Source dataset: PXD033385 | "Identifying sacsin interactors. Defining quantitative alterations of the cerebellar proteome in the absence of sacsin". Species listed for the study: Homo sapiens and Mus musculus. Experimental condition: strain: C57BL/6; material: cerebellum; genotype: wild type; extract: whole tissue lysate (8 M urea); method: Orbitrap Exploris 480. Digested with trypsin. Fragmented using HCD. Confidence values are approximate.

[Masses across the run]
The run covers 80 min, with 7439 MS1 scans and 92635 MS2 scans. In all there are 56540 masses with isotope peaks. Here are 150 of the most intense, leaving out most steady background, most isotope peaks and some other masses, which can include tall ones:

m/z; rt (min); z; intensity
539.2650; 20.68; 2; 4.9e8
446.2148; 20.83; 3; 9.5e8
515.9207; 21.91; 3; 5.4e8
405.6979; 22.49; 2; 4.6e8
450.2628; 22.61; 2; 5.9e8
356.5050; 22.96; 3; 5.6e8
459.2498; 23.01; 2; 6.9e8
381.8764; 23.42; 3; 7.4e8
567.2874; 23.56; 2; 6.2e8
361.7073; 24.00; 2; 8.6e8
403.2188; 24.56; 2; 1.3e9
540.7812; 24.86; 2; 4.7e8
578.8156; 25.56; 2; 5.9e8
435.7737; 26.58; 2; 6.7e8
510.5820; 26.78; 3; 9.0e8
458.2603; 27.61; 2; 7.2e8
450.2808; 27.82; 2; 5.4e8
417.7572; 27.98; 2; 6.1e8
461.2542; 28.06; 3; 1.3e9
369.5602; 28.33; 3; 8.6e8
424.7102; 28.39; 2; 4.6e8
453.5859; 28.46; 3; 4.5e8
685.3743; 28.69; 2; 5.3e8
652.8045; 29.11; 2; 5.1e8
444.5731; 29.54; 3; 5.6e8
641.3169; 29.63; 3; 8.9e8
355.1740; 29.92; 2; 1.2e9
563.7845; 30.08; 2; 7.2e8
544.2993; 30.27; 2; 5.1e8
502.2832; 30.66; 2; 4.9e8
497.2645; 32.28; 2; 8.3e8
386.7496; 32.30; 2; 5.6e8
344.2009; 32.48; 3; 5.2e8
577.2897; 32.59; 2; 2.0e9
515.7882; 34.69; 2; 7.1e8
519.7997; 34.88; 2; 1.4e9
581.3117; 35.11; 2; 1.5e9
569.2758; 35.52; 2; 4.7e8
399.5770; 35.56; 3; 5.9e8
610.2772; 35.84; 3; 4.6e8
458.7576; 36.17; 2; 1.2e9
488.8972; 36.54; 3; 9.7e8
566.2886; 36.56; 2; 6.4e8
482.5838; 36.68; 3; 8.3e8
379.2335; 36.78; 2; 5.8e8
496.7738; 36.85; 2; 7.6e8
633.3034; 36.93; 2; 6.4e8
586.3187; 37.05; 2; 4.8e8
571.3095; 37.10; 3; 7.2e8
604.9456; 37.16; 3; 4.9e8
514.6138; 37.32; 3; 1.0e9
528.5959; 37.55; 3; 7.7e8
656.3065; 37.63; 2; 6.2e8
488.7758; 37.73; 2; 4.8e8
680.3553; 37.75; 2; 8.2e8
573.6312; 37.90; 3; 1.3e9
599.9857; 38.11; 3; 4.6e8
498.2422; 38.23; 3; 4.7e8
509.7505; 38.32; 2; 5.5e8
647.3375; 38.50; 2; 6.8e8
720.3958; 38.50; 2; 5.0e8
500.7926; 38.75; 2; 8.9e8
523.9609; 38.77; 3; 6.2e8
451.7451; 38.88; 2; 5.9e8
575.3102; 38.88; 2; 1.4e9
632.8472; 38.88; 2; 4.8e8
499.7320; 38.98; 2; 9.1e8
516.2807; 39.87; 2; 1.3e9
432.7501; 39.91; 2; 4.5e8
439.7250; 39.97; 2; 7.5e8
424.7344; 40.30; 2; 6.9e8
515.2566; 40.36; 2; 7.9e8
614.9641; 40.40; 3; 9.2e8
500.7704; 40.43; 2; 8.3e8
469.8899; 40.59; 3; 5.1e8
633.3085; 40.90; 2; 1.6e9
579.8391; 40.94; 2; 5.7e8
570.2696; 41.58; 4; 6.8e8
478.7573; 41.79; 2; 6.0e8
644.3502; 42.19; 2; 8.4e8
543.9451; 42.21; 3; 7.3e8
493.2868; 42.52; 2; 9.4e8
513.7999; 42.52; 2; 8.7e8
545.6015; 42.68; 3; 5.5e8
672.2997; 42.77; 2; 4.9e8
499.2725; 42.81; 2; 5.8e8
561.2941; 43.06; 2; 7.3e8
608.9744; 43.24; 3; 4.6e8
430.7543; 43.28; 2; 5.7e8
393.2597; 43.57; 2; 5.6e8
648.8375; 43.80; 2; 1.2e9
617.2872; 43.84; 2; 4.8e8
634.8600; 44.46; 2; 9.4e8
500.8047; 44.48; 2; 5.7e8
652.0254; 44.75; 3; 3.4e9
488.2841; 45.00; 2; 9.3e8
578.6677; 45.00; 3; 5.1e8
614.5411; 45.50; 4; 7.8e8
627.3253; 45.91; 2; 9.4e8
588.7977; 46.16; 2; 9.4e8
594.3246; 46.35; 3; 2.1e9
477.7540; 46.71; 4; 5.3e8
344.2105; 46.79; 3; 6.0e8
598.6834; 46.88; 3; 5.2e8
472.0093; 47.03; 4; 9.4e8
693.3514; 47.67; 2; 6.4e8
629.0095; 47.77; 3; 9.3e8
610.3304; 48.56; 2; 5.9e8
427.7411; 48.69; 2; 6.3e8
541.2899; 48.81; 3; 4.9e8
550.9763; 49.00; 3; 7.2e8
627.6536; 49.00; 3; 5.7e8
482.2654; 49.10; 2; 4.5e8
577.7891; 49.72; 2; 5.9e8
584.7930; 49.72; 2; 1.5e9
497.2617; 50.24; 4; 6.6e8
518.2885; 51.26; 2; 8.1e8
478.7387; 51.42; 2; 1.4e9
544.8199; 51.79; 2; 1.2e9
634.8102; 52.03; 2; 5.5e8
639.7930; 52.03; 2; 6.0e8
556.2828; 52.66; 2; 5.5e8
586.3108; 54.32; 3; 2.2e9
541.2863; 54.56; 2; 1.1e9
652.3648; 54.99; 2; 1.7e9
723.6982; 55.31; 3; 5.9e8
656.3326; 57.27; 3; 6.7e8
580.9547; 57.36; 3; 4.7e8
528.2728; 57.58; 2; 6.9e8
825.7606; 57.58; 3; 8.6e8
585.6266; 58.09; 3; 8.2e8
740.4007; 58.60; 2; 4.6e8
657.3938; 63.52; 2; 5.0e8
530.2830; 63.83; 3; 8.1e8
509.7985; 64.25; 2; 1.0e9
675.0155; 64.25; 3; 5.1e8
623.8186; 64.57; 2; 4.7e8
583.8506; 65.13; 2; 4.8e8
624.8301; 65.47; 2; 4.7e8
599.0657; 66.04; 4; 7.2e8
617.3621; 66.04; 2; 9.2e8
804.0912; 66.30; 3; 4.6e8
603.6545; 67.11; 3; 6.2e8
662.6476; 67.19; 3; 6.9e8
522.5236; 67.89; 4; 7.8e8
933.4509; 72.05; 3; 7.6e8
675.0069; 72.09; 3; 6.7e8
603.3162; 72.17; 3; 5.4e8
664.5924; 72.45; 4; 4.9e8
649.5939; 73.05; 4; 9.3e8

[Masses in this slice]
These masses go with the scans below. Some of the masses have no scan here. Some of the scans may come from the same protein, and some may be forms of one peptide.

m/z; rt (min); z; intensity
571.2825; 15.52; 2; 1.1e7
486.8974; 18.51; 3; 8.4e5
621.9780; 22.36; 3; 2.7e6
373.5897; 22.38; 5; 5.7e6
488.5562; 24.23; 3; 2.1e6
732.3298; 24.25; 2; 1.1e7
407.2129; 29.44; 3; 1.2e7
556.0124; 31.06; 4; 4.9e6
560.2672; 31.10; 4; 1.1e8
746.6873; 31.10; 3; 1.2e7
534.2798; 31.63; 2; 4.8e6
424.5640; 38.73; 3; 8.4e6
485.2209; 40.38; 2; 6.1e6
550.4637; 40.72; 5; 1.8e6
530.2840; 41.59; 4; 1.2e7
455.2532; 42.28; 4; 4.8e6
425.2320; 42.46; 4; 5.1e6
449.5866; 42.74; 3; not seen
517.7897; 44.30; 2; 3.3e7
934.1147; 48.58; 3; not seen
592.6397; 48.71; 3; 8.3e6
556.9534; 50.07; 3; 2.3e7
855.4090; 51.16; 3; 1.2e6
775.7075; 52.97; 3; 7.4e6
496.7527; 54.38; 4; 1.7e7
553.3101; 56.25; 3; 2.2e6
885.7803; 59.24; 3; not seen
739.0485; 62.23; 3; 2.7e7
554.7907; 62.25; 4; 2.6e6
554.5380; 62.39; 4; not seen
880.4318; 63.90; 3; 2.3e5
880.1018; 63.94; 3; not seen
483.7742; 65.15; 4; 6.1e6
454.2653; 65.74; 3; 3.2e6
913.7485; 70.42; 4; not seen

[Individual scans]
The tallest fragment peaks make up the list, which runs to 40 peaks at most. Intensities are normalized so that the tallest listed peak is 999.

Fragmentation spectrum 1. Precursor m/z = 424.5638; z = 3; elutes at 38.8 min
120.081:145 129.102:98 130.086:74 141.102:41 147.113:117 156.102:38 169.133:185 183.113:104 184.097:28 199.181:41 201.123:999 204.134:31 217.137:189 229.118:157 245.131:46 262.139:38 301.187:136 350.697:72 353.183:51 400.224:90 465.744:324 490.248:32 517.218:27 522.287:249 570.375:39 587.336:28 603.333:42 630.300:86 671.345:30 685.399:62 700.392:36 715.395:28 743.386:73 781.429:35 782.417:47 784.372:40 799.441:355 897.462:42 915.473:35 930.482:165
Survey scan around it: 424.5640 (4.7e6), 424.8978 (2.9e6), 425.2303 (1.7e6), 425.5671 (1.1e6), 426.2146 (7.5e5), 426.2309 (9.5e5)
Plausible peptides:
* DLLMNDRLPGK | 99%
Source protein: Sister chromatid cohesion protein PDS5 homolog B (Pds5b, Q4VA53)
Peak labels: 129.102: y1-H2O | 130.086: y1-NH3 | 147.113: y1 | 201.123: a2 | 204.134: y2 | 217.137: int(LM-CO) | 229.118: b2 | 245.131: int(LM) | 301.187: y3 | 400.224: y7++ | 465.744: y8++ | 517.218: int(MNDR) | 522.287: y9++ | 570.375: y5 | 685.399: y6 | 781.429: y7-H2O | 782.417: y7-NH3 | 799.441: y7 | 930.482: y8

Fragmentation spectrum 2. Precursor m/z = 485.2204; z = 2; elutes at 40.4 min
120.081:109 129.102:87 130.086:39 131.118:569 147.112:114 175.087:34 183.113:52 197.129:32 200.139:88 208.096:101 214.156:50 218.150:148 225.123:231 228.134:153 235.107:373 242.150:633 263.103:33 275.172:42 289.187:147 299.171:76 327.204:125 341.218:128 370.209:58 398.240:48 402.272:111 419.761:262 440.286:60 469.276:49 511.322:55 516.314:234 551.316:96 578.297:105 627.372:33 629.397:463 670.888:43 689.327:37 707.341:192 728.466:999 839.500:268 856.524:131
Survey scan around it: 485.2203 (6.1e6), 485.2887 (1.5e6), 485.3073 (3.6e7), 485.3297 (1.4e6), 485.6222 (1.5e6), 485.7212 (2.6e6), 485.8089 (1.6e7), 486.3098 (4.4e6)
Plausible peptides:
* DFESCLGAK | 85%
Source protein: Cytoplasmic aconitate hydratase (Aco1, P28271)
Peak labels: 120.081: imm. F | 129.102: y1-H2O | 130.086: y1-NH3 | 147.112: y1 | 200.139: y2-H2O | 218.150: y2 | 235.107: a2 | 263.103: b2 | 275.172: y3 | 578.297: y6 | 689.327: y7-H2O | 707.341: y7

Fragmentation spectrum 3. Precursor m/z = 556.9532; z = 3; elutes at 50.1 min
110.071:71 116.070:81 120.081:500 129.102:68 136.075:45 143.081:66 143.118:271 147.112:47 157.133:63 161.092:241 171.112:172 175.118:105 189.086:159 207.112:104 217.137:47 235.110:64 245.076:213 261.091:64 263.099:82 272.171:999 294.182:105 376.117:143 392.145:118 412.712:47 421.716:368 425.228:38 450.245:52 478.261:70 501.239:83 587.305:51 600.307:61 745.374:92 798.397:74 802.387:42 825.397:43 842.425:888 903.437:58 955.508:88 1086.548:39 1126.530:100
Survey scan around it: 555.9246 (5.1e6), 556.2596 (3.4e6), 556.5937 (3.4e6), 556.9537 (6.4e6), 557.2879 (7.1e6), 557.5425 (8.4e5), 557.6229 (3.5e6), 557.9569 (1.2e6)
Plausible peptides:
* GLTPLFHTAMVGGDPR | 90%
Source protein: SH3 and multiple ankyrin repeat domains protein 1 (Shank1, D3YZU1)
Peak labels: 110.071: imm. H | 120.081: imm. F | 143.118: a2 | 171.112: b2 | 175.118: y1 | 272.171: y2 | 501.239: y5 | 600.307: y6 | 802.387: y8 | 903.437: y9

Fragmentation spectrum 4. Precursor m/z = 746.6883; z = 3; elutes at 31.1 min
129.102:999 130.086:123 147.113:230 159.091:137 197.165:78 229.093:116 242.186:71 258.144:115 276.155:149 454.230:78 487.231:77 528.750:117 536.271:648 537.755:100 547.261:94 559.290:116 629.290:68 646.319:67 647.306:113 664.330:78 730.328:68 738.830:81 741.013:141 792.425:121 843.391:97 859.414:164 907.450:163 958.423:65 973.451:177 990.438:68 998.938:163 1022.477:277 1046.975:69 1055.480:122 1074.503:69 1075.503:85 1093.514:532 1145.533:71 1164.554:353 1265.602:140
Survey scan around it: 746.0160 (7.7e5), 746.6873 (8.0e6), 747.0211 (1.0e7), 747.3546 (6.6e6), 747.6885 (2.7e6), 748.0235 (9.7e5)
Plausible peptides:
* KLGEMWNNTAADDKQPYEK | 99%
Source protein: High mobility group protein B1 (Hmgb1, P63158)
Peak labels: 129.102: y1-H2O | 130.086: y1-NH3 | 147.113: y1 | 159.091: imm. W | 229.093: int(NN) | 242.186: b2 | 258.144: y2-H2O | 276.155: y2 | 454.230: y7++ | 487.231: b8++ | 528.750: b9-H2O++ | 536.271: y4 | 537.755: b9++ | 547.261: y9++ | 559.290: b5 | 646.319: y5-H2O | 647.306: y5-NH3 | 664.330: y5 | 738.830: y13-NH3++ | 741.013: parent-NH3+++ | 792.425: y6 | 859.414: b7 | 907.450: y7 | 973.451: b8 | 998.938: y17++ | 1022.477: y8 | 1046.975: y18-NH3++ | 1055.480: y18++ | 1074.503: b9 | 1075.503: y9-H2O | 1093.514: y9 | 1145.533: b10 | 1164.554: y10 | 1265.602: y11

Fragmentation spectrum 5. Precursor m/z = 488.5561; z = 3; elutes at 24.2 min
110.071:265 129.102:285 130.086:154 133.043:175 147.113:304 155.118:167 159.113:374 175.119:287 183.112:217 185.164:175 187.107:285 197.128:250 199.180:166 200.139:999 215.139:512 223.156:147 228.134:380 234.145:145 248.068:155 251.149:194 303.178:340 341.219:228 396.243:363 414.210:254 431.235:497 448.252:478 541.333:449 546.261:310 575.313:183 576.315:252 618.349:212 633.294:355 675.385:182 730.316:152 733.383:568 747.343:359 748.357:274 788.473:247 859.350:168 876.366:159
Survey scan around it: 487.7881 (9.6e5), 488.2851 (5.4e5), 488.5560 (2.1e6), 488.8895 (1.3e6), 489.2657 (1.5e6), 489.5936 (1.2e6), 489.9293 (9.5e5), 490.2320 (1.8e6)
Plausible peptides:
* NLLSC(cam)ENSDQGAR | 99%
Source protein: Glutamate decarboxylase 1 (Gad1, P48318)
Peak labels: 133.043: imm. C(cam) | 175.119: y1 | 200.139: a2 | 228.134: b2 | 303.178: y3 | 341.219: b3 | 414.210: y4-NH3 | 431.235: y4 | 546.261: y5 | 633.294: y6 | 730.316: y7-NH3 | 747.343: y7 | 859.350: y8-NH3 | 876.366: y8

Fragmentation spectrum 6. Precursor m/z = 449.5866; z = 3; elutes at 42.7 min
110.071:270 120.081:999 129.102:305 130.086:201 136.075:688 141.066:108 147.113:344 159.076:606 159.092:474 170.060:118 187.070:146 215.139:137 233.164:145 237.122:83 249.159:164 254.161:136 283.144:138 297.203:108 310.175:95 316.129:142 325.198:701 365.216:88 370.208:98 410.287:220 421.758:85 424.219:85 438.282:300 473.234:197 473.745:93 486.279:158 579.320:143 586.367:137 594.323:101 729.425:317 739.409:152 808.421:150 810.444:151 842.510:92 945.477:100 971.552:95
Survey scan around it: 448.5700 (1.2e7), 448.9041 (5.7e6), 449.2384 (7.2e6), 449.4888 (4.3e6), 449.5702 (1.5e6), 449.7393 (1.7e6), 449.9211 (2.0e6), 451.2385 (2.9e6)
Plausible peptides:
* WGVPIEKIYNK | 45%
Source protein: DNA topoisomerase 1 (Top1, Q04750), if the peptide is right
Peak labels: 129.102: y1-H2O | 130.086: y1-NH3 | 136.075: imm. Y | 147.113: y1 | 159.092: imm. W | 424.219: y3 | 810.444: b7
Another precursor seems to contribute: RPAIFTYHDVGLNYK/4 at m/z 449.24, with 254.161: b2 | 310.175: y2 | 325.198: b3 | 438.282: b4 | 594.323: y5 | 808.421: y7 | 945.477: y8

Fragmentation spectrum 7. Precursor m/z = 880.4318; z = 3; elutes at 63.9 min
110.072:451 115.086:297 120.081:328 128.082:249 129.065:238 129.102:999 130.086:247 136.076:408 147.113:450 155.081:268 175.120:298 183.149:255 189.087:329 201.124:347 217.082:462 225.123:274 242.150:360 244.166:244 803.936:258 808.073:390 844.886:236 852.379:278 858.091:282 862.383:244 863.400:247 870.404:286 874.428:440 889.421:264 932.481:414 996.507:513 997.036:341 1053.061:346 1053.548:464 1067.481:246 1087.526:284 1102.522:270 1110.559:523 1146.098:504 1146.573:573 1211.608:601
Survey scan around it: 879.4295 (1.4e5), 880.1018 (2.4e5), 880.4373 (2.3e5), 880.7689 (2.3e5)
Plausible peptides:
* SEMADLQQEHQREIEGLLENIR selected as M+1 | 90%
Source protein: Kinesin-like protein KIF3A (Kif3a, P28741)
Peak labels: 110.072: imm. H | 175.120: y1 | 189.087: a2 | 217.082: b2 | 803.936: y13++ | 808.073: y20+++ | 874.428: parent-NH3+++ | 932.481: y15++ | 996.507: y16++ | 1053.061: y17++ | 1110.559: y18++ | 1146.098: y19++ | 1211.608: y20++

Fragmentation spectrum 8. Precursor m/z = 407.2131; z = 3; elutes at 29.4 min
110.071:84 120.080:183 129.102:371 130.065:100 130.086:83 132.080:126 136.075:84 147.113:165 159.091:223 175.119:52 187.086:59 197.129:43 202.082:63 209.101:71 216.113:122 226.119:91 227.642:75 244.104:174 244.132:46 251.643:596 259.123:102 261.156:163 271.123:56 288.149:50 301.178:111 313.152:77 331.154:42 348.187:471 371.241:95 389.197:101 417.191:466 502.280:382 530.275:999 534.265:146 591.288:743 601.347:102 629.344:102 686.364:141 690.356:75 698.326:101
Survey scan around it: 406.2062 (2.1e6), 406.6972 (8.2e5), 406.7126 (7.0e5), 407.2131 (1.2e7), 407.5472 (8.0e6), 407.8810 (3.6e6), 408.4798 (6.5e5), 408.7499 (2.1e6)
Plausible peptides:
* MREIVGWSNK | 99%
Source protein: Glutamate decarboxylase 1 (Gad1, P48318)
Peak labels: 129.102: y1-H2O | 130.086: y1-NH3 | 147.113: y1 | 159.091: imm. W | 202.082: int(SN) | 209.101: b3++ | 244.132: y2-NH3 | 259.123: y4-NH3++ | 261.156: y2 | 271.123: b2-NH3 | 288.149: b2 | 348.187: y3 | 389.197: a3 | 417.191: b3 | 502.280: a4 | 530.275: b4 | 534.265: y4 | 591.288: y5 | 601.347: a5 | 629.344: b5 | 686.364: b6 | 690.356: y6

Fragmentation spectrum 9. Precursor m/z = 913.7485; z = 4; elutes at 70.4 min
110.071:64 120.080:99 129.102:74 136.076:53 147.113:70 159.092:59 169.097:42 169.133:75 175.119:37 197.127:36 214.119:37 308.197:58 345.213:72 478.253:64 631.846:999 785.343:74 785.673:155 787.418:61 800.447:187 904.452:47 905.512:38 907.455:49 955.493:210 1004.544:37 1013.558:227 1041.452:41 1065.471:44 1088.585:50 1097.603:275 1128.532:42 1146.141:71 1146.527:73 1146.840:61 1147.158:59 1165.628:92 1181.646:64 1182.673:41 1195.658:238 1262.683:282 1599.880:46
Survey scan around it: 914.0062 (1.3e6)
Plausible peptides:
* KPASGTLDVSLNRFIPLSEPAPVPPIPNEQQLAR | 90%
Source protein: COP9 signalosome complex subunit 8 (Cops8, Q8VBV7)
Peak labels: 120.080: imm. F | 169.097: int(PA) | 169.133: int(PV-CO) | 175.119: y1 | 197.127: int(PV) | 308.197: int(PPI) | 478.253: y8++ | 631.846: y11++ | 800.447: b15++ | 905.512: b17++ | 955.493: y8 | 1004.544: b19-H2O++ | 1013.558: b19++ | 1088.585: b21-H2O++ | 1097.603: b21++ | 1146.141: b22++ | 1165.628: y10 | 1195.658: b23++ | 1262.683: y11 | 1599.880: b15

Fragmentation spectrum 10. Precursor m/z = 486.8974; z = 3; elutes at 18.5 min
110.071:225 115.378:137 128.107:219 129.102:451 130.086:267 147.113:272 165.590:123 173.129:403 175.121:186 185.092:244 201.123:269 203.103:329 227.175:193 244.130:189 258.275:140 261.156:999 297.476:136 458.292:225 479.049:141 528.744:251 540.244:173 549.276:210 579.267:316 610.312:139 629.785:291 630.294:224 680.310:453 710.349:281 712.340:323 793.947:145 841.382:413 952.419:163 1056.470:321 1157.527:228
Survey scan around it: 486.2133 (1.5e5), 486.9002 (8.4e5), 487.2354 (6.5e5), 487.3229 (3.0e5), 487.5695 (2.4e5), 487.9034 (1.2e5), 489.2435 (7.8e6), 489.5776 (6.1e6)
Plausible peptides:
* VTTTSQEYDRMK | 90%
Source protein: Cyclin-G-associated kinase (Gak, Q99KY4)
Peak labels: 129.102: y1-H2O | 130.086: y1-NH3 | 147.113: y1 | 173.129: a2 | 185.092: int(TT-H2O) | 201.123: b2 | 203.103: int(TT) | 528.744: y8++ | 549.276: y4 | 579.267: y9++ | 629.785: y10++ | 680.310: y11++ | 712.340: y5 | 841.382: y6 | 952.419: y7-NH3 | 1056.470: y8 | 1157.527: y9

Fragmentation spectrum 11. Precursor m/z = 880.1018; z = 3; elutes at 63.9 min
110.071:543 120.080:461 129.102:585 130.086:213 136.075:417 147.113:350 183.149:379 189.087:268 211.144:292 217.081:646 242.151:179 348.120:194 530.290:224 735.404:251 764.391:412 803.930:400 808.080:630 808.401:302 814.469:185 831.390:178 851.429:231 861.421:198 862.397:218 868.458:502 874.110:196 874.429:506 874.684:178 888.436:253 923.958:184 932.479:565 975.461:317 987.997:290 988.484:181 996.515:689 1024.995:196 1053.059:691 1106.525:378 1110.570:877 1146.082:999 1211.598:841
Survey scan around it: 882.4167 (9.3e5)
Plausible peptides:
* SEMADLQQEHQREIEGLLENIR | 90%
Source protein: Kinesin-like protein KIF3A (Kif3a, P28741)
Peak labels: 110.071: imm. H | 189.087: a2 | 217.081: b2 | 242.151: int(LQ) | 348.120: b3 | 735.404: y12++ | 764.391: y19+++ | 803.930: y13++ | 814.469: y7 | 868.458: y14++ | 874.110: parent-H2O+++ | 874.429: parent-NH3+++ | 923.958: y15-NH3++ | 932.479: y15++ | 987.997: y16-NH3++ | 996.515: y16++ | 1053.059: y17++ | 1110.570: y18++ | 1146.082: y19++ | 1211.598: y20++

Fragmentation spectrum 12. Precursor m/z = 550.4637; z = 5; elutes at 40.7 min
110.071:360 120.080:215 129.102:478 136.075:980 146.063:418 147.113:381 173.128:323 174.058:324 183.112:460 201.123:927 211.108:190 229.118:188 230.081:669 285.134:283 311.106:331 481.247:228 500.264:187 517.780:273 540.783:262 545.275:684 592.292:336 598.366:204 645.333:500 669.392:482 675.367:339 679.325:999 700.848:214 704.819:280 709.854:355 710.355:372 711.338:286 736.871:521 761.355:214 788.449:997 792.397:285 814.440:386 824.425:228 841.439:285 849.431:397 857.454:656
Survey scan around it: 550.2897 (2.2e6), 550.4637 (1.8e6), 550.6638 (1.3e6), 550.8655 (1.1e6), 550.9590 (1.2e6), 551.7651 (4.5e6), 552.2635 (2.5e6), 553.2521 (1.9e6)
Plausible peptides:
* (ac)-MDLQRPDSYQGGAGPHFSEHVLHK | 60%
Source protein: small monomeric GTPase (Rab37, Q8BQX0), if the peptide is right
Peak labels: 110.071: imm. H | 120.080: imm. F | 129.102: y1-H2O | 136.075: imm. Y | 146.063: a1 | 147.113: y1 | 174.058: b1 | 736.871: y14++ | 792.397: y15-NH3++
Another precursor seems to contribute: KADIGIAMGISGSDVSK/3 at m/z 550.29, with 592.292: y6 | 669.392: b7 | 679.325: y7 | 849.431: y9 | 857.454: b9

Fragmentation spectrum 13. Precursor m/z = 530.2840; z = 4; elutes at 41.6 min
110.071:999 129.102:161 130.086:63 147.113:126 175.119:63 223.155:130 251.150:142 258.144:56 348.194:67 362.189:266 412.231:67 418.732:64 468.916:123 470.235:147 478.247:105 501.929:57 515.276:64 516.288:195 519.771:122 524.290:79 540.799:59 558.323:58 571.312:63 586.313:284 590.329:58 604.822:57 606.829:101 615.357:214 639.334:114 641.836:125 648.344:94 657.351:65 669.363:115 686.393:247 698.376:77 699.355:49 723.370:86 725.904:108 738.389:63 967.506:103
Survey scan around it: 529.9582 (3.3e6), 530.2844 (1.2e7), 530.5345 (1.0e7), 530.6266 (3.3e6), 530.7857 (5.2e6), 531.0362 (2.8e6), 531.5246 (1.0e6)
Plausible peptides:
* RINMAHLCVIGSHAVNGVAR | 99%
Source protein: Glycogen phosphorylase, brain form (Pygb, Q8CI94)
Peak labels: 110.071: imm. H | 175.119: y1 | 223.155: int(HL-CO) | 251.150: int(HL) | 258.144: b4++ | 362.189: b6++ | 412.231: y8++ | 418.732: b7++ | 470.235: b8++ | 478.247: b13+++ | 501.929: b14+++ | 515.276: b4 | 516.288: y5 | 519.771: b9++ | 540.799: y11++ | 586.313: b5 | 590.329: y12++ | 604.822: b11++ | 615.357: y6 | 639.334: b12-H2O++ | 641.836: y13++ | 648.344: b12++ | 669.363: y7-NH3 | 686.393: y7 | 698.376: y14++ | 723.370: b6 | 967.506: y10

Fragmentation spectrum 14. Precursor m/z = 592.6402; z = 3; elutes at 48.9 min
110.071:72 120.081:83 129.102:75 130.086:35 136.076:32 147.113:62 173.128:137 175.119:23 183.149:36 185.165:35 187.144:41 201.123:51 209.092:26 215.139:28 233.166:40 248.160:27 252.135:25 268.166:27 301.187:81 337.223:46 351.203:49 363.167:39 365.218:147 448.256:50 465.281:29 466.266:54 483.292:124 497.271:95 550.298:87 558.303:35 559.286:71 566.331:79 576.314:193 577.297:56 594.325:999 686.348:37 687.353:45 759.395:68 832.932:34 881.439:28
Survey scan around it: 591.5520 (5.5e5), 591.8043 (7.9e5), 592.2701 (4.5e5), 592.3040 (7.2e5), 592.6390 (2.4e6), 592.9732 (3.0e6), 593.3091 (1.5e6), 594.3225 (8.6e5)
Plausible peptides:
* NPFAHLAEPLDAAQPGK | 60%
Source protein: Cytoplasmic aconitate hydratase (Aco1, P28271), if the peptide is right
Peak labels: 110.071: imm. H | 120.081: imm. F | 129.102: y1-H2O | 130.086: y1-NH3 | 147.113: y1 | 301.187: y3 | 686.348: y7

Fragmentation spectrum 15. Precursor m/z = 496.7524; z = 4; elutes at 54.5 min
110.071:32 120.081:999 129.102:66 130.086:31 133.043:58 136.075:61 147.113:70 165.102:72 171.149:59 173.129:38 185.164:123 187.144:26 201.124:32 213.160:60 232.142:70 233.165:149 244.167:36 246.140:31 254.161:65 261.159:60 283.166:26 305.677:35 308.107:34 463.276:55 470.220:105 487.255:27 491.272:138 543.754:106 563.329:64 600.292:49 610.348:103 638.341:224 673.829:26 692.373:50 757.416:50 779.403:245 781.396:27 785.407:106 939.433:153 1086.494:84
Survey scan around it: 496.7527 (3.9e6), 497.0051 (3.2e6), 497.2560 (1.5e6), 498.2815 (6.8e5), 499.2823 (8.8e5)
Plausible peptides:
* RPPS(-h2o)AFFLFC(cam)SEYRPK | 85%
Source protein: High mobility group protein B1 (Hmgb1, P63158)
Peak labels: 120.081: imm. F | 129.102: y1-H2O | 130.086: y1-NH3 | 133.043: imm. C(cam) | 136.075: imm. Y | 147.113: y1 | 233.165: int(FL-CO) | 244.167: y2 | 246.140: b5++ | 254.161: b2 | 261.159: int(FL) | 308.107: int(FC(cam)) | 463.276: a5 | 470.220: y7++ | 491.272: b5 | 543.754: y8++ | 563.329: y4 | 600.292: y9++ | 610.348: a6 | 638.341: b6 | 673.829: y10++ | 692.373: y5 | 757.416: a7 | 779.403: y6 | 785.407: b7 | 939.433: y7 | 1086.494: y8

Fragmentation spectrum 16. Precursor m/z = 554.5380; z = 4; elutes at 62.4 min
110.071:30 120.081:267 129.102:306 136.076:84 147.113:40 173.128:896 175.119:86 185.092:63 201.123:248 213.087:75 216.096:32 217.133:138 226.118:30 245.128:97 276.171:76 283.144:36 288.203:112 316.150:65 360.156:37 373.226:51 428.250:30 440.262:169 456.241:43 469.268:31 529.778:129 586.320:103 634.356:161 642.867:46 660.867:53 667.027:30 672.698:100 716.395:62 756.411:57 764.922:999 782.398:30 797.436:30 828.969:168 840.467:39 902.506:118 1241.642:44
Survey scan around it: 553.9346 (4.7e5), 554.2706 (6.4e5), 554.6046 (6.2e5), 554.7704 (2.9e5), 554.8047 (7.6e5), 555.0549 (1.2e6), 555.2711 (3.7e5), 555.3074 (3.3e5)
Plausible peptides:
* SQPSYDRPSFLPPGPGLMLR | 90%
Source protein: SH3 and multiple ankyrin repeat domains protein 1 (Shank1, D3YZU1)
Peak labels: 120.081: imm. F | 136.076: imm. Y | 175.119: y1 | 216.096: b2 | 288.203: y2 | 469.268: y9++ | 634.356: y12-NH3++ | 642.867: y12++ | 840.467: y8

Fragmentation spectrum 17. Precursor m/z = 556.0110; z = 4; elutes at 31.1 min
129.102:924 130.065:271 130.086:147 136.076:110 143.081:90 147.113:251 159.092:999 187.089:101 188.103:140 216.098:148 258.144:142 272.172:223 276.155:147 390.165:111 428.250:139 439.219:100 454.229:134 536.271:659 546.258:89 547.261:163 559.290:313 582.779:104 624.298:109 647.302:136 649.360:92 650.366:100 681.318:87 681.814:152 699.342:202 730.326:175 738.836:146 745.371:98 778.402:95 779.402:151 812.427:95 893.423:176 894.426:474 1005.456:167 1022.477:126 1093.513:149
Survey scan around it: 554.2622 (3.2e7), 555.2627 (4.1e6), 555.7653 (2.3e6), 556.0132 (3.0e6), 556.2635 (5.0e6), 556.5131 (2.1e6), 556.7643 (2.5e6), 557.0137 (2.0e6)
Compared with scan 4, the neutral mass is about 17.03 Da lighter. Shared peaks include scan 4's b5, y1, y2, y4, y7++, y8, y9 and y9++.
Plausible peptides:
* KLGEMWNN(-nh3)TAADDKQPYEK | 65%
* KLGEMWN(-nh3)NTAADDKQPYEK | 10%
The fragments leave the site open.
Source protein: High mobility group protein B1 (Hmgb1, P63158), if the peptide is right
Peak labels (best match): 129.102: y1-H2O | 130.086: y1-NH3 | 136.076: imm. Y | 143.081: int(AA) | 147.113: y1 | 159.092: imm. W | 258.144: y2-H2O | 276.155: y2 | 390.165: int(PYE) | 428.250: b4 | 439.219: y3 | 454.229: y7++ | 536.271: y4 | 547.261: y9++ | 559.290: b5 | 582.779: y10++ | 624.298: y11-H2O++ | 647.302: y5-NH3 | 681.814: y12++ | 730.326: y13-NH3++ | 738.836: y13++ | 745.371: b6 | 1005.456: y8-NH3 | 1022.477: y8 | 1093.513: y9

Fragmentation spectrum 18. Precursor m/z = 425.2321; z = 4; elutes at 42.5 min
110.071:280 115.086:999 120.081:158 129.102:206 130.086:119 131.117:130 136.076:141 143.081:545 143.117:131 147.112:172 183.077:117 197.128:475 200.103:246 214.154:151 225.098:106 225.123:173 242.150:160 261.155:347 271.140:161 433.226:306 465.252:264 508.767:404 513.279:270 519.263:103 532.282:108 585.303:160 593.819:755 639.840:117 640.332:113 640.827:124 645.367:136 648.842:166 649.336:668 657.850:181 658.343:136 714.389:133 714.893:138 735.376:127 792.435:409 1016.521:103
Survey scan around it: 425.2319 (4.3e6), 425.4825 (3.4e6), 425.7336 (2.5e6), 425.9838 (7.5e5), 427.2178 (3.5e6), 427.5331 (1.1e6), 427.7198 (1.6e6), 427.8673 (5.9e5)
Plausible peptides:
* AAQLQGLSHFLRDNK | 99%
Source protein: Aldehyde dehydrogenase family 3 member B1 (Aldh3b1, Q80VQ0)
Peak labels: 110.071: imm. H | 115.086: a2 | 120.081: imm. F | 129.102: y1-H2O | 130.086: y1-NH3 | 143.081: b2 | 147.112: y1 | 200.103: int(AQ) | 214.154: int(QL-CO) | 225.098: int(SH) | 242.150: int(QL) | 261.155: y2 | 271.140: b3 | 465.252: y7++ | 508.767: y8++ | 532.282: y4 | 585.303: y10-NH3++ | 593.819: y10++ | 645.367: y5 | 648.842: y11-H2O++ | 649.336: y11-NH3++ | 657.850: y11++ | 714.389: y12++ | 714.893: y12++ iso1 | 792.435: y6 | 1016.521: y8

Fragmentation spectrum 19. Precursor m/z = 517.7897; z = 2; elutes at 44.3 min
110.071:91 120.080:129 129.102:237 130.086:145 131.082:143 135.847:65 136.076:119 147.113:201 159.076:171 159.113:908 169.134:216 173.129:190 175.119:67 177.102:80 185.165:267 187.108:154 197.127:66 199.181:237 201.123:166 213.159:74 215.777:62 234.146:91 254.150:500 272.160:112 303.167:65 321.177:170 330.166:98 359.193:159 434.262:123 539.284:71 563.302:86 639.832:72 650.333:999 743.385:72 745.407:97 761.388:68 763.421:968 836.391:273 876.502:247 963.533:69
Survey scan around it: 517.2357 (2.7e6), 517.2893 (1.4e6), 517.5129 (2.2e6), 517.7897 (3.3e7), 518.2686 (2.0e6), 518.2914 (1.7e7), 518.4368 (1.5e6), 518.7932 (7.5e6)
Plausible peptides:
* ASIISELSSK | 99%
Source protein: SH3 and multiple ankyrin repeat domains protein 1 (Shank1, D3YZU1)
Peak labels: 129.102: y1-H2O | 130.086: y1-NH3 | 131.082: a2 | 147.113: y1 | 159.076: b2 | 173.129: int(SI-CO) | 201.123: int(SI) | 234.146: y2 | 254.150: b3-H2O | 272.160: b3 | 303.167: y3-H2O | 321.177: y3 | 330.166: int(ISE) | 434.262: y4 | 563.302: y5 | 650.333: y6 | 745.407: y7-H2O | 763.421: y7 | 876.502: y8 | 963.533: y9

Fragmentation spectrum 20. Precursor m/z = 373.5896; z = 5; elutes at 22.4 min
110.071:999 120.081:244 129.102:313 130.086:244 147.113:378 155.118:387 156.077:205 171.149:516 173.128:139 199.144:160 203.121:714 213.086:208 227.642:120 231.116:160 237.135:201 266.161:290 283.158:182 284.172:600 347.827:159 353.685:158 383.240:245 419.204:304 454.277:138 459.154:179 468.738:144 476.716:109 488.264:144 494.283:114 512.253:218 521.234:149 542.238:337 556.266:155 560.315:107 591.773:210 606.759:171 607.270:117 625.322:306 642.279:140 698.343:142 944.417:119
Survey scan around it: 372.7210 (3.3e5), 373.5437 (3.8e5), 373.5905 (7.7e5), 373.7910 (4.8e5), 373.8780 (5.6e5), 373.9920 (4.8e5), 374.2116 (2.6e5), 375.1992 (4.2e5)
Plausible peptides:
* VVMVTRHPDMDEAVHK | 99%
Source protein: SH3 and multiple ankyrin repeat domains protein 1 (Shank1, D3YZU1)
Peak labels: 110.071: imm. H | 129.102: y1-H2O | 130.086: y1-NH3 | 147.113: y1 | 171.149: a2 | 199.144: b2 | 203.121: int(VM-CO) | 213.086: int(PD) | 227.642: y4++ | 231.116: int(VM) | 237.135: int(VH) | 266.161: y2-H2O | 283.158: y5-H2O++ | 284.172: y2 | 347.827: y9+++ | 383.240: y3 | 454.277: y4 | 459.154: int(PDMD) | 488.264: int(MVTR) | 494.283: int(VTRH) | 512.253: y13+++ | 521.234: y9++ | 698.343: y6 | 944.417: y8

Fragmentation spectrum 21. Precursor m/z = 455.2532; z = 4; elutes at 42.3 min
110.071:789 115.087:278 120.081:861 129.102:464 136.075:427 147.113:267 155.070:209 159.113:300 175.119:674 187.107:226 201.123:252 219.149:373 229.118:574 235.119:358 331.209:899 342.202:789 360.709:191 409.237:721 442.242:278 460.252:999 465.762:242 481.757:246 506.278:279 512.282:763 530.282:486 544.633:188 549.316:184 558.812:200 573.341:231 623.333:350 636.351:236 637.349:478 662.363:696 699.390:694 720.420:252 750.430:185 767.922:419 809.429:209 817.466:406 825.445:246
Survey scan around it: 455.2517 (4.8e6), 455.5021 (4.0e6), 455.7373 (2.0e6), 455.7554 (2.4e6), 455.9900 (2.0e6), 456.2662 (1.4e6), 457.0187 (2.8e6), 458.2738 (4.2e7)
Plausible peptides:
* VSPHSLRIPEELEGVR | 99%
Source protein: Phosphatidylinositol 4-kinase alpha (Pi4ka, E9Q3L2)
Peak labels: 110.071: imm. H | 159.113: a2 | 175.119: y1 | 187.107: b2 | 201.123: int(SL) | 235.119: int(PH) | 331.209: y3 | 442.242: y4-H2O | 460.252: y4 | 512.282: y13+++ | 544.633: y14+++ | 558.812: b10++ | 573.341: y5 | 623.333: b11++ | 699.390: y12++ | 767.922: y13++

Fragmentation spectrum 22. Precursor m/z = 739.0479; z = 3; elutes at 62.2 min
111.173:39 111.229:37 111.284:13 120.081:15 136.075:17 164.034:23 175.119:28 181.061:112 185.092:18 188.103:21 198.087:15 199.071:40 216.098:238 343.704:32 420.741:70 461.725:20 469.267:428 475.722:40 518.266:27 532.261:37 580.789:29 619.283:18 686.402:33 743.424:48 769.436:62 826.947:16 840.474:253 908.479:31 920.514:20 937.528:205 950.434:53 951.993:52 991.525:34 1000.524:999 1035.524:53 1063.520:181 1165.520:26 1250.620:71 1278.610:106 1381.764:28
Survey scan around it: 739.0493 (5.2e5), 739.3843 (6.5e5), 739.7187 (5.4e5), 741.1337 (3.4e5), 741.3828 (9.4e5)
The same neutral mass as scan 16, at another charge and at about the same time. Shared peaks include scan 16's b2, y1, y8 and y9++.
Plausible peptides:
* SQPSYDRPSFLPPGPGLMLR | 99%
Source protein: SH3 and multiple ankyrin repeat domains protein 1 (Shank1, D3YZU1)
Peak labels: 120.081: imm. F | 136.075: imm. Y | 175.119: y1 | 185.092: int(PS) | 188.103: a2 | 198.087: b2-H2O | 199.071: b2-NH3 | 216.098: b2 | 343.704: y6++ | 420.741: y8++ | 469.267: y9++ | 619.283: int(PSYDR) | 686.402: y6 | 743.424: y7 | 769.436: y14++ | 826.947: y15++ | 840.474: y8 | 908.479: y16++ | 937.528: y9 | 951.993: y17++ | 991.525: y18-H2O++ | 1000.524: y18++ | 1165.520: b10 | 1250.620: a11 | 1278.610: b11 | 1381.764: y13

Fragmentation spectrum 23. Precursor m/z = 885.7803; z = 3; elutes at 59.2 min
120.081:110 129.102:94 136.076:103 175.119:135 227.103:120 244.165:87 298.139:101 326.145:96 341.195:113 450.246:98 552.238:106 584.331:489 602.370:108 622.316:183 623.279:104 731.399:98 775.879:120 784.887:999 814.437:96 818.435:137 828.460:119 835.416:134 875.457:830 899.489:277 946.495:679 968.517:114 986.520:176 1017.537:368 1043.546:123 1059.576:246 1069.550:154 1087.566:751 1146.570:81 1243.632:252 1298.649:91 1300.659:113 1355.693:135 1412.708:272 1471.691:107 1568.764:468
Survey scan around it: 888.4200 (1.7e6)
Plausible peptides:
* ARGLWPFASTPGGGGPEAAGSEQSLVR | 99%
Source protein: Tumor suppressor candidate 2 (Tusc2, Q9WVF8)
Peak labels: 120.081: imm. F | 175.119: y1 | 227.103: int(PE) | 298.139: int(PEA) | 326.145: int(PGGGG) | 341.195: b6++ | 450.246: b8++ | 584.331: b5 | 602.370: y5 | 622.316: y12++ | 731.399: y6 | 775.879: y17-H2O++ | 784.887: y17++ | 818.435: y7 | 828.460: b7 | 835.416: y18++ | 875.457: y8 | 899.489: b8 | 946.495: y9 | 968.517: b9-H2O | 986.520: b9 | 1017.537: y10 | 1059.576: a10 | 1069.550: b10-H2O | 1087.566: b10 | 1146.570: y11 | 1243.632: y12 | 1298.649: b13 | 1300.659: y13 | 1355.693: b14 | 1412.708: b15 | 1568.764: y17

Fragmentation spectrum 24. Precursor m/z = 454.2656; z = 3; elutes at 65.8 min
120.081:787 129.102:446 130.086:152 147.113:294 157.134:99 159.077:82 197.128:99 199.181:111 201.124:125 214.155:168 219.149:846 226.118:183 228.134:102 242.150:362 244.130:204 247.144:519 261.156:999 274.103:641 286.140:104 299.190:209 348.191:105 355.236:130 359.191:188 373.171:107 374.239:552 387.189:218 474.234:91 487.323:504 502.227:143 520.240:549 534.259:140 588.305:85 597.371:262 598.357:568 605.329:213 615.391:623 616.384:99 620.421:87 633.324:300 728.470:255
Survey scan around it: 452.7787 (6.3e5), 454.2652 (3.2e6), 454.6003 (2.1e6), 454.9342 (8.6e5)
Plausible peptides:
* FVTGDIIQIINK | 99%
Source protein: 55 kDa erythrocyte membrane protein (Mpp1, P70290)
Peak labels: 120.081: imm. F | 129.102: y1-H2O | 130.086: y1-NH3 | 147.113: y1 | 159.077: int(TG) | 201.124: int(VT) | 214.155: int(IQ-CO) | 219.149: a2 | 228.134: int(IN) | 242.150: int(IQ) | 244.130: y2-NH3 | 247.144: b2 | 261.156: y2 | 274.103: int(TGD) | 286.140: int(GDI) | 348.191: b3 | 355.236: int(IIQ) | 373.171: int(VTGD) | 374.239: y3 | 387.189: int(TGDI) | 487.323: y4 | 502.227: b5-H2O | 520.240: b5 | 598.357: y5-NH3 | 605.329: a6 | 633.324: b6 | 728.470: y6

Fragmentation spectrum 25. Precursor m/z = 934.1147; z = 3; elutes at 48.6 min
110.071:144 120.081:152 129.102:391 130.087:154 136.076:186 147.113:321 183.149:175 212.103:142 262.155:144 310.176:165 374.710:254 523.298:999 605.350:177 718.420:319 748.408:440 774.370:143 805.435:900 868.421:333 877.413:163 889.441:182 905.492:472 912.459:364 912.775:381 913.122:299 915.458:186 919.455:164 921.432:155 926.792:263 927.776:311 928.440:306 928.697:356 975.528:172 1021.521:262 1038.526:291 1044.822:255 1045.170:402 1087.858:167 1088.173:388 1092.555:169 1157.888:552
Plausible peptides:
* RSTLFLSTDAGDEDGGDSGLGPGAPPGPR selected as M+1 | 90%
Source protein: SH3 and multiple ankyrin repeat domains protein 1 (Shank1, D3YZU1)
Peak labels: 120.081: imm. F | 212.103: int(GPG) | 262.155: y5++ | 374.710: y8++ | 523.298: y5 | 605.350: b5 | 718.420: b6 | 748.408: y8 | 805.435: y9 | 927.776: parent-H2O+++ | 975.528: y11 | 1021.521: b9 | 1092.555: b10

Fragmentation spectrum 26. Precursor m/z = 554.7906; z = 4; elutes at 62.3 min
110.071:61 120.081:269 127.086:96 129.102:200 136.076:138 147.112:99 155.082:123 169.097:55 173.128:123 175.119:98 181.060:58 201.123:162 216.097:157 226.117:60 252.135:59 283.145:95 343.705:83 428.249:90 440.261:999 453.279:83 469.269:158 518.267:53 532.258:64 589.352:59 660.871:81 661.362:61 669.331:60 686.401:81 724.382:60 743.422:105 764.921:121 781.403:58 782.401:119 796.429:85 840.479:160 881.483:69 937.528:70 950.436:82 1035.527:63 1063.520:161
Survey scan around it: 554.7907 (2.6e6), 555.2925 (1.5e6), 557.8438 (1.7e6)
Plausible peptides:
* SQPSYDRPSFLPPGPGLMLR selected as M+1 | 90%
Source protein: SH3 and multiple ankyrin repeat domains protein 1 (Shank1, D3YZU1)
Peak labels: 120.081: imm. F | 136.076: imm. Y | 175.119: y1 | 216.097: b2 | 252.135: int(PPG) | 343.705: y6++ | 469.269: y9++ | 589.352: y5 | 686.401: y6 | 743.422: y7 | 840.479: y8 | 937.528: y9

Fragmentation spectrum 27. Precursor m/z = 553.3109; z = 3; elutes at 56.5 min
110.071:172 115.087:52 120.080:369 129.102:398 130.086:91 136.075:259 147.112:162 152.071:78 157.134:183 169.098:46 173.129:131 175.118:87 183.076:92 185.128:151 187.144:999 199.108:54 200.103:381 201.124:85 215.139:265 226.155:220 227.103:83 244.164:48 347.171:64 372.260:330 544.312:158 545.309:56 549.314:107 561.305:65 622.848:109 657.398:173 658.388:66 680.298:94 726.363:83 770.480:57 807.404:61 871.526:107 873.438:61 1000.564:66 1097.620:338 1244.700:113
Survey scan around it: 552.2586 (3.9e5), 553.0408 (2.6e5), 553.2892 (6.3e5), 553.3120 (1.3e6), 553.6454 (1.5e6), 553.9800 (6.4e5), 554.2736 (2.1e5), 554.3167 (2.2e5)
Plausible peptides:
* TLAQFPETLLGDPKK | 99%
Source protein: Potassium voltage-gated channel subfamily A member 2 (Kcna2, P63141)
Peak labels: 120.080: imm. F | 129.102: y1-H2O | 130.086: y1-NH3 | 147.112: y1 | 157.134: int(LA-CO) | 185.128: int(LA) | 187.144: a2 | 199.108: int(PE-CO) | 200.103: int(AQ) | 215.139: b2 | 226.155: int(PK) | 227.103: int(PE) | 347.171: int(AQF) | 372.260: y3 | 544.312: y5 | 549.314: y10++ | 561.305: b5 | 622.848: y11++ | 657.398: y6 | 770.480: y7 | 871.526: y8 | 1000.564: y9 | 1097.620: y10 | 1244.700: y11

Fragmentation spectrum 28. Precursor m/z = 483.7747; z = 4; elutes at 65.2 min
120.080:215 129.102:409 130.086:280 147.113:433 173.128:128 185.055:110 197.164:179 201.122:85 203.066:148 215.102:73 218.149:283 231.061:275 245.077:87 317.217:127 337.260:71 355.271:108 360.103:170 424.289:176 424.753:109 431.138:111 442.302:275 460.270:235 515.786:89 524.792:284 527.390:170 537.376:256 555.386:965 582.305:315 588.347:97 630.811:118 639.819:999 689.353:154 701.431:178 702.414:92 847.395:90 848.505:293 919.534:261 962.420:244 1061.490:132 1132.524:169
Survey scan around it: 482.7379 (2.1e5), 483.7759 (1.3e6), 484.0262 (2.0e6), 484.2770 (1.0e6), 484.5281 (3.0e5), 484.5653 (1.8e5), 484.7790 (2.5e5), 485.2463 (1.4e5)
Plausible peptides:
* KLLSLVDDEAFIRDVAK | 99%
Source protein: Glycogen phosphorylase, brain form (Pygb, Q8CI94)
Peak labels: 120.080: imm. F | 129.102: y1-H2O | 130.086: y1-NH3 | 147.113: y1 | 201.122: y2-NH3 | 203.066: int(DD-CO) | 215.102: int(VD) | 218.149: y2 | 231.061: int(DD) | 245.077: int(DE) | 317.217: y3 | 337.260: b3-H2O | 355.271: b3 | 360.103: int(DDE) | 424.289: b4-H2O | 424.753: y7++ | 431.138: int(DDEA) | 442.302: b4 | 460.270: y8++ | 515.786: y9-H2O++ | 524.792: y9++ | 527.390: a5 | 537.376: b5-H2O | 555.386: b5 | 582.305: y10++ | 588.347: y5 | 630.811: y11-H2O++ | 639.819: y11++ | 689.353: y12++ | 701.431: y6 | 848.505: y7 | 919.534: y8

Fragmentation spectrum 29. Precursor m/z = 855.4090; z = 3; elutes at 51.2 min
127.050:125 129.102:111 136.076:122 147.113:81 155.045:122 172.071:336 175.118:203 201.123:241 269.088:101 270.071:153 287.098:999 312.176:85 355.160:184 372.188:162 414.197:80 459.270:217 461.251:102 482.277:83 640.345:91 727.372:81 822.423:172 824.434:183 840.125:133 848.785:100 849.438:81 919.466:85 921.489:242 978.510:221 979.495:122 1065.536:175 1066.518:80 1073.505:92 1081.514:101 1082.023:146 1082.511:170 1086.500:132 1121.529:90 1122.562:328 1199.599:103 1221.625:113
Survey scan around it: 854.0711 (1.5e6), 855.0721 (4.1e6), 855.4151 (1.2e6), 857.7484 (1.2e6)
Plausible peptides:
* NGVEVPFMREMAGAWHM(ox)TVEQK selected as M+1 | 20%
* NGVEVPFMREM(ox)AGAWHMTVEQK selected as M+1 | 15%
* NGVEVPFM(ox)REMAGAWHMTVEQK selected as M+1 | 10%
* NGVEVPFMREMAGAW(ox)HMTVEQK selected as M+1 | 5%
The fragments leave the site open.
Source protein: Phosphatidylinositol 4-kinase alpha (Pi4ka, E9Q3L2), if the peptide is right
Peak labels (best match): 129.102: y1-H2O | 147.113: y1 | 155.045: b2-NH3 | 172.071: b2 | 1073.505: y18-H2O++ | 1082.511: y18++

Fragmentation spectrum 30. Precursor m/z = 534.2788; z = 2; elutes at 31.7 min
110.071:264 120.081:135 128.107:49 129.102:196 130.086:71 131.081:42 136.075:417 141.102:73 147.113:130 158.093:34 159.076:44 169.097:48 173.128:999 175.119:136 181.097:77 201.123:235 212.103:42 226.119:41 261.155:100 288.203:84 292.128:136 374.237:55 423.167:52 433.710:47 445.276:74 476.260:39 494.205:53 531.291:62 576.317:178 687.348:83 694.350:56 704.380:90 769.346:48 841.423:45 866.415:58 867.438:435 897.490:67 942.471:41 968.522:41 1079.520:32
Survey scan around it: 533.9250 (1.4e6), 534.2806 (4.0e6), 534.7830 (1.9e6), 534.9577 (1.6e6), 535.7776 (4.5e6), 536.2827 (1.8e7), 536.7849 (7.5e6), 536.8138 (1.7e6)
Plausible peptides:
* TVYQMALNK | 99%
Source protein: SH3 and multiple ankyrin repeat domains protein 1 (Shank1, D3YZU1)
Peak labels: 129.102: y1-H2O | 130.086: y1-NH3 | 136.075: imm. Y | 147.113: y1 | 173.128: a2 | 201.123: b2 | 261.155: y2 | 292.128: int(YQ) | 374.237: y3 | 423.167: int(YQM) | 445.276: y4 | 494.205: int(YQMA) | 576.317: y5 | 687.348: y6-NH3 | 704.380: y6 | 867.438: y7

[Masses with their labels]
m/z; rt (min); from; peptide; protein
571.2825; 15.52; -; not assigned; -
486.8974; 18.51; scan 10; VTTTSQEYDRMK; Gak
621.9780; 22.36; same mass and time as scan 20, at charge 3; VVMVTRHPDMDEAVHK; Shank1
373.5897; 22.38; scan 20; VVMVTRHPDMDEAVHK; Shank1
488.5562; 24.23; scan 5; NLLSC(cam)ENSDQGAR; Gad1
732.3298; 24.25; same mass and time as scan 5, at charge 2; NLLSC(cam)ENSDQGAR; Gad1
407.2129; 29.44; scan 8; MREIVGWSNK; Gad1
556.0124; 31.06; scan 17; KLGEMWNN(-nh3)TAADDKQPYEK (uncertain); Hmgb1, if the peptide is right
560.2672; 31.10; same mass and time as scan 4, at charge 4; KLGEMWNNTAADDKQPYEK; Hmgb1
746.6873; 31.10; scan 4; KLGEMWNNTAADDKQPYEK; Hmgb1
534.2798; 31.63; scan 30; TVYQMALNK; Shank1
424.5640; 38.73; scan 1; DLLMNDRLPGK; Pds5b
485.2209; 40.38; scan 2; DFESCLGAK; Aco1
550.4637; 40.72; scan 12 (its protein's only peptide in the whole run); (ac)-MDLQRPDSYQGGAGPHFSEHVLHK (uncertain); Rab37, if the peptide is right (rests on one peptide)
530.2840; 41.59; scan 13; RINMAHLCVIGSHAVNGVAR; Pygb
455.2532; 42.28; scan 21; VSPHSLRIPEELEGVR; Pi4ka
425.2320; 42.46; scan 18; AAQLQGLSHFLRDNK; Aldh3b1
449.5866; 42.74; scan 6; WGVPIEKIYNK (only a guess); Top1, if the peptide is right
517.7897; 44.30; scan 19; ASIISELSSK; Shank1
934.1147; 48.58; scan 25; RSTLFLSTDAGDEDGGDSGLGPGAPPGPR selected as M+1; Shank1
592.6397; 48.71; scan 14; NPFAHLAEPLDAAQPGK (uncertain); Aco1, if the peptide is right
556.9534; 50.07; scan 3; GLTPLFHTAMVGGDPR; Shank1
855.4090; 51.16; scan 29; NGVEVPFMREMAGAWHM(ox)TVEQK selected as M+1 (only a guess); Pi4ka, if the peptide is right
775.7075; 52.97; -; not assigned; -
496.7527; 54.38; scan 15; RPPS(-h2o)AFFLFC(cam)SEYRPK; Hmgb1
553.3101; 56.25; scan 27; TLAQFPETLLGDPKK; Kcna2
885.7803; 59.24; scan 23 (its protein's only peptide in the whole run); ARGLWPFASTPGGGGPEAAGSEQSLVR; Tusc2 (rests on one peptide)
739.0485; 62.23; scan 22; SQPSYDRPSFLPPGPGLMLR; Shank1
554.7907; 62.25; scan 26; SQPSYDRPSFLPPGPGLMLR selected as M+1; Shank1
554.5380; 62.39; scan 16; SQPSYDRPSFLPPGPGLMLR; Shank1
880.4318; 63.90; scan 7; SEMADLQQEHQREIEGLLENIR selected as M+1; Kif3a
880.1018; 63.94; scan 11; SEMADLQQEHQREIEGLLENIR; Kif3a
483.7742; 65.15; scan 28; KLLSLVDDEAFIRDVAK; Pygb
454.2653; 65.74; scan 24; FVTGDIIQIINK; Mpp1
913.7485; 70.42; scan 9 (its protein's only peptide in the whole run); KPASGTLDVSLNRFIPLSEPAPVPPIPNEQQLAR; Cops8 (rests on one peptide)

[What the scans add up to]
- Scans 3, 16, 19, 20, 22, 25, 26 and 30: 6 peptides of SH3 and multiple ankyrin repeat domains protein 1 (Shank1, D3YZU1). These scans cover residues 280-295, 753-768, 821-829, 876-895, 1257-1285 and 1874-1883 of its 2167 residues.
- Scans 4 and 15: 2 peptides of High mobility group protein B1 (Hmgb1, P63158). These scans cover residues 97-112 and 128-146 of its 215 residues. Scan 17 may belong here too.
- Scans 5 and 8: 2 peptides of Glutamate decarboxylase 1 (Gad1, P48318). These scans cover residues 74-86 and 232-241 of its 593 residues.
- Scans 13 and 28: 2 peptides of Glycogen phosphorylase, brain form (Pygb, Q8CI94). These scans cover residues 439-458 and 521-537 of its 843 residues.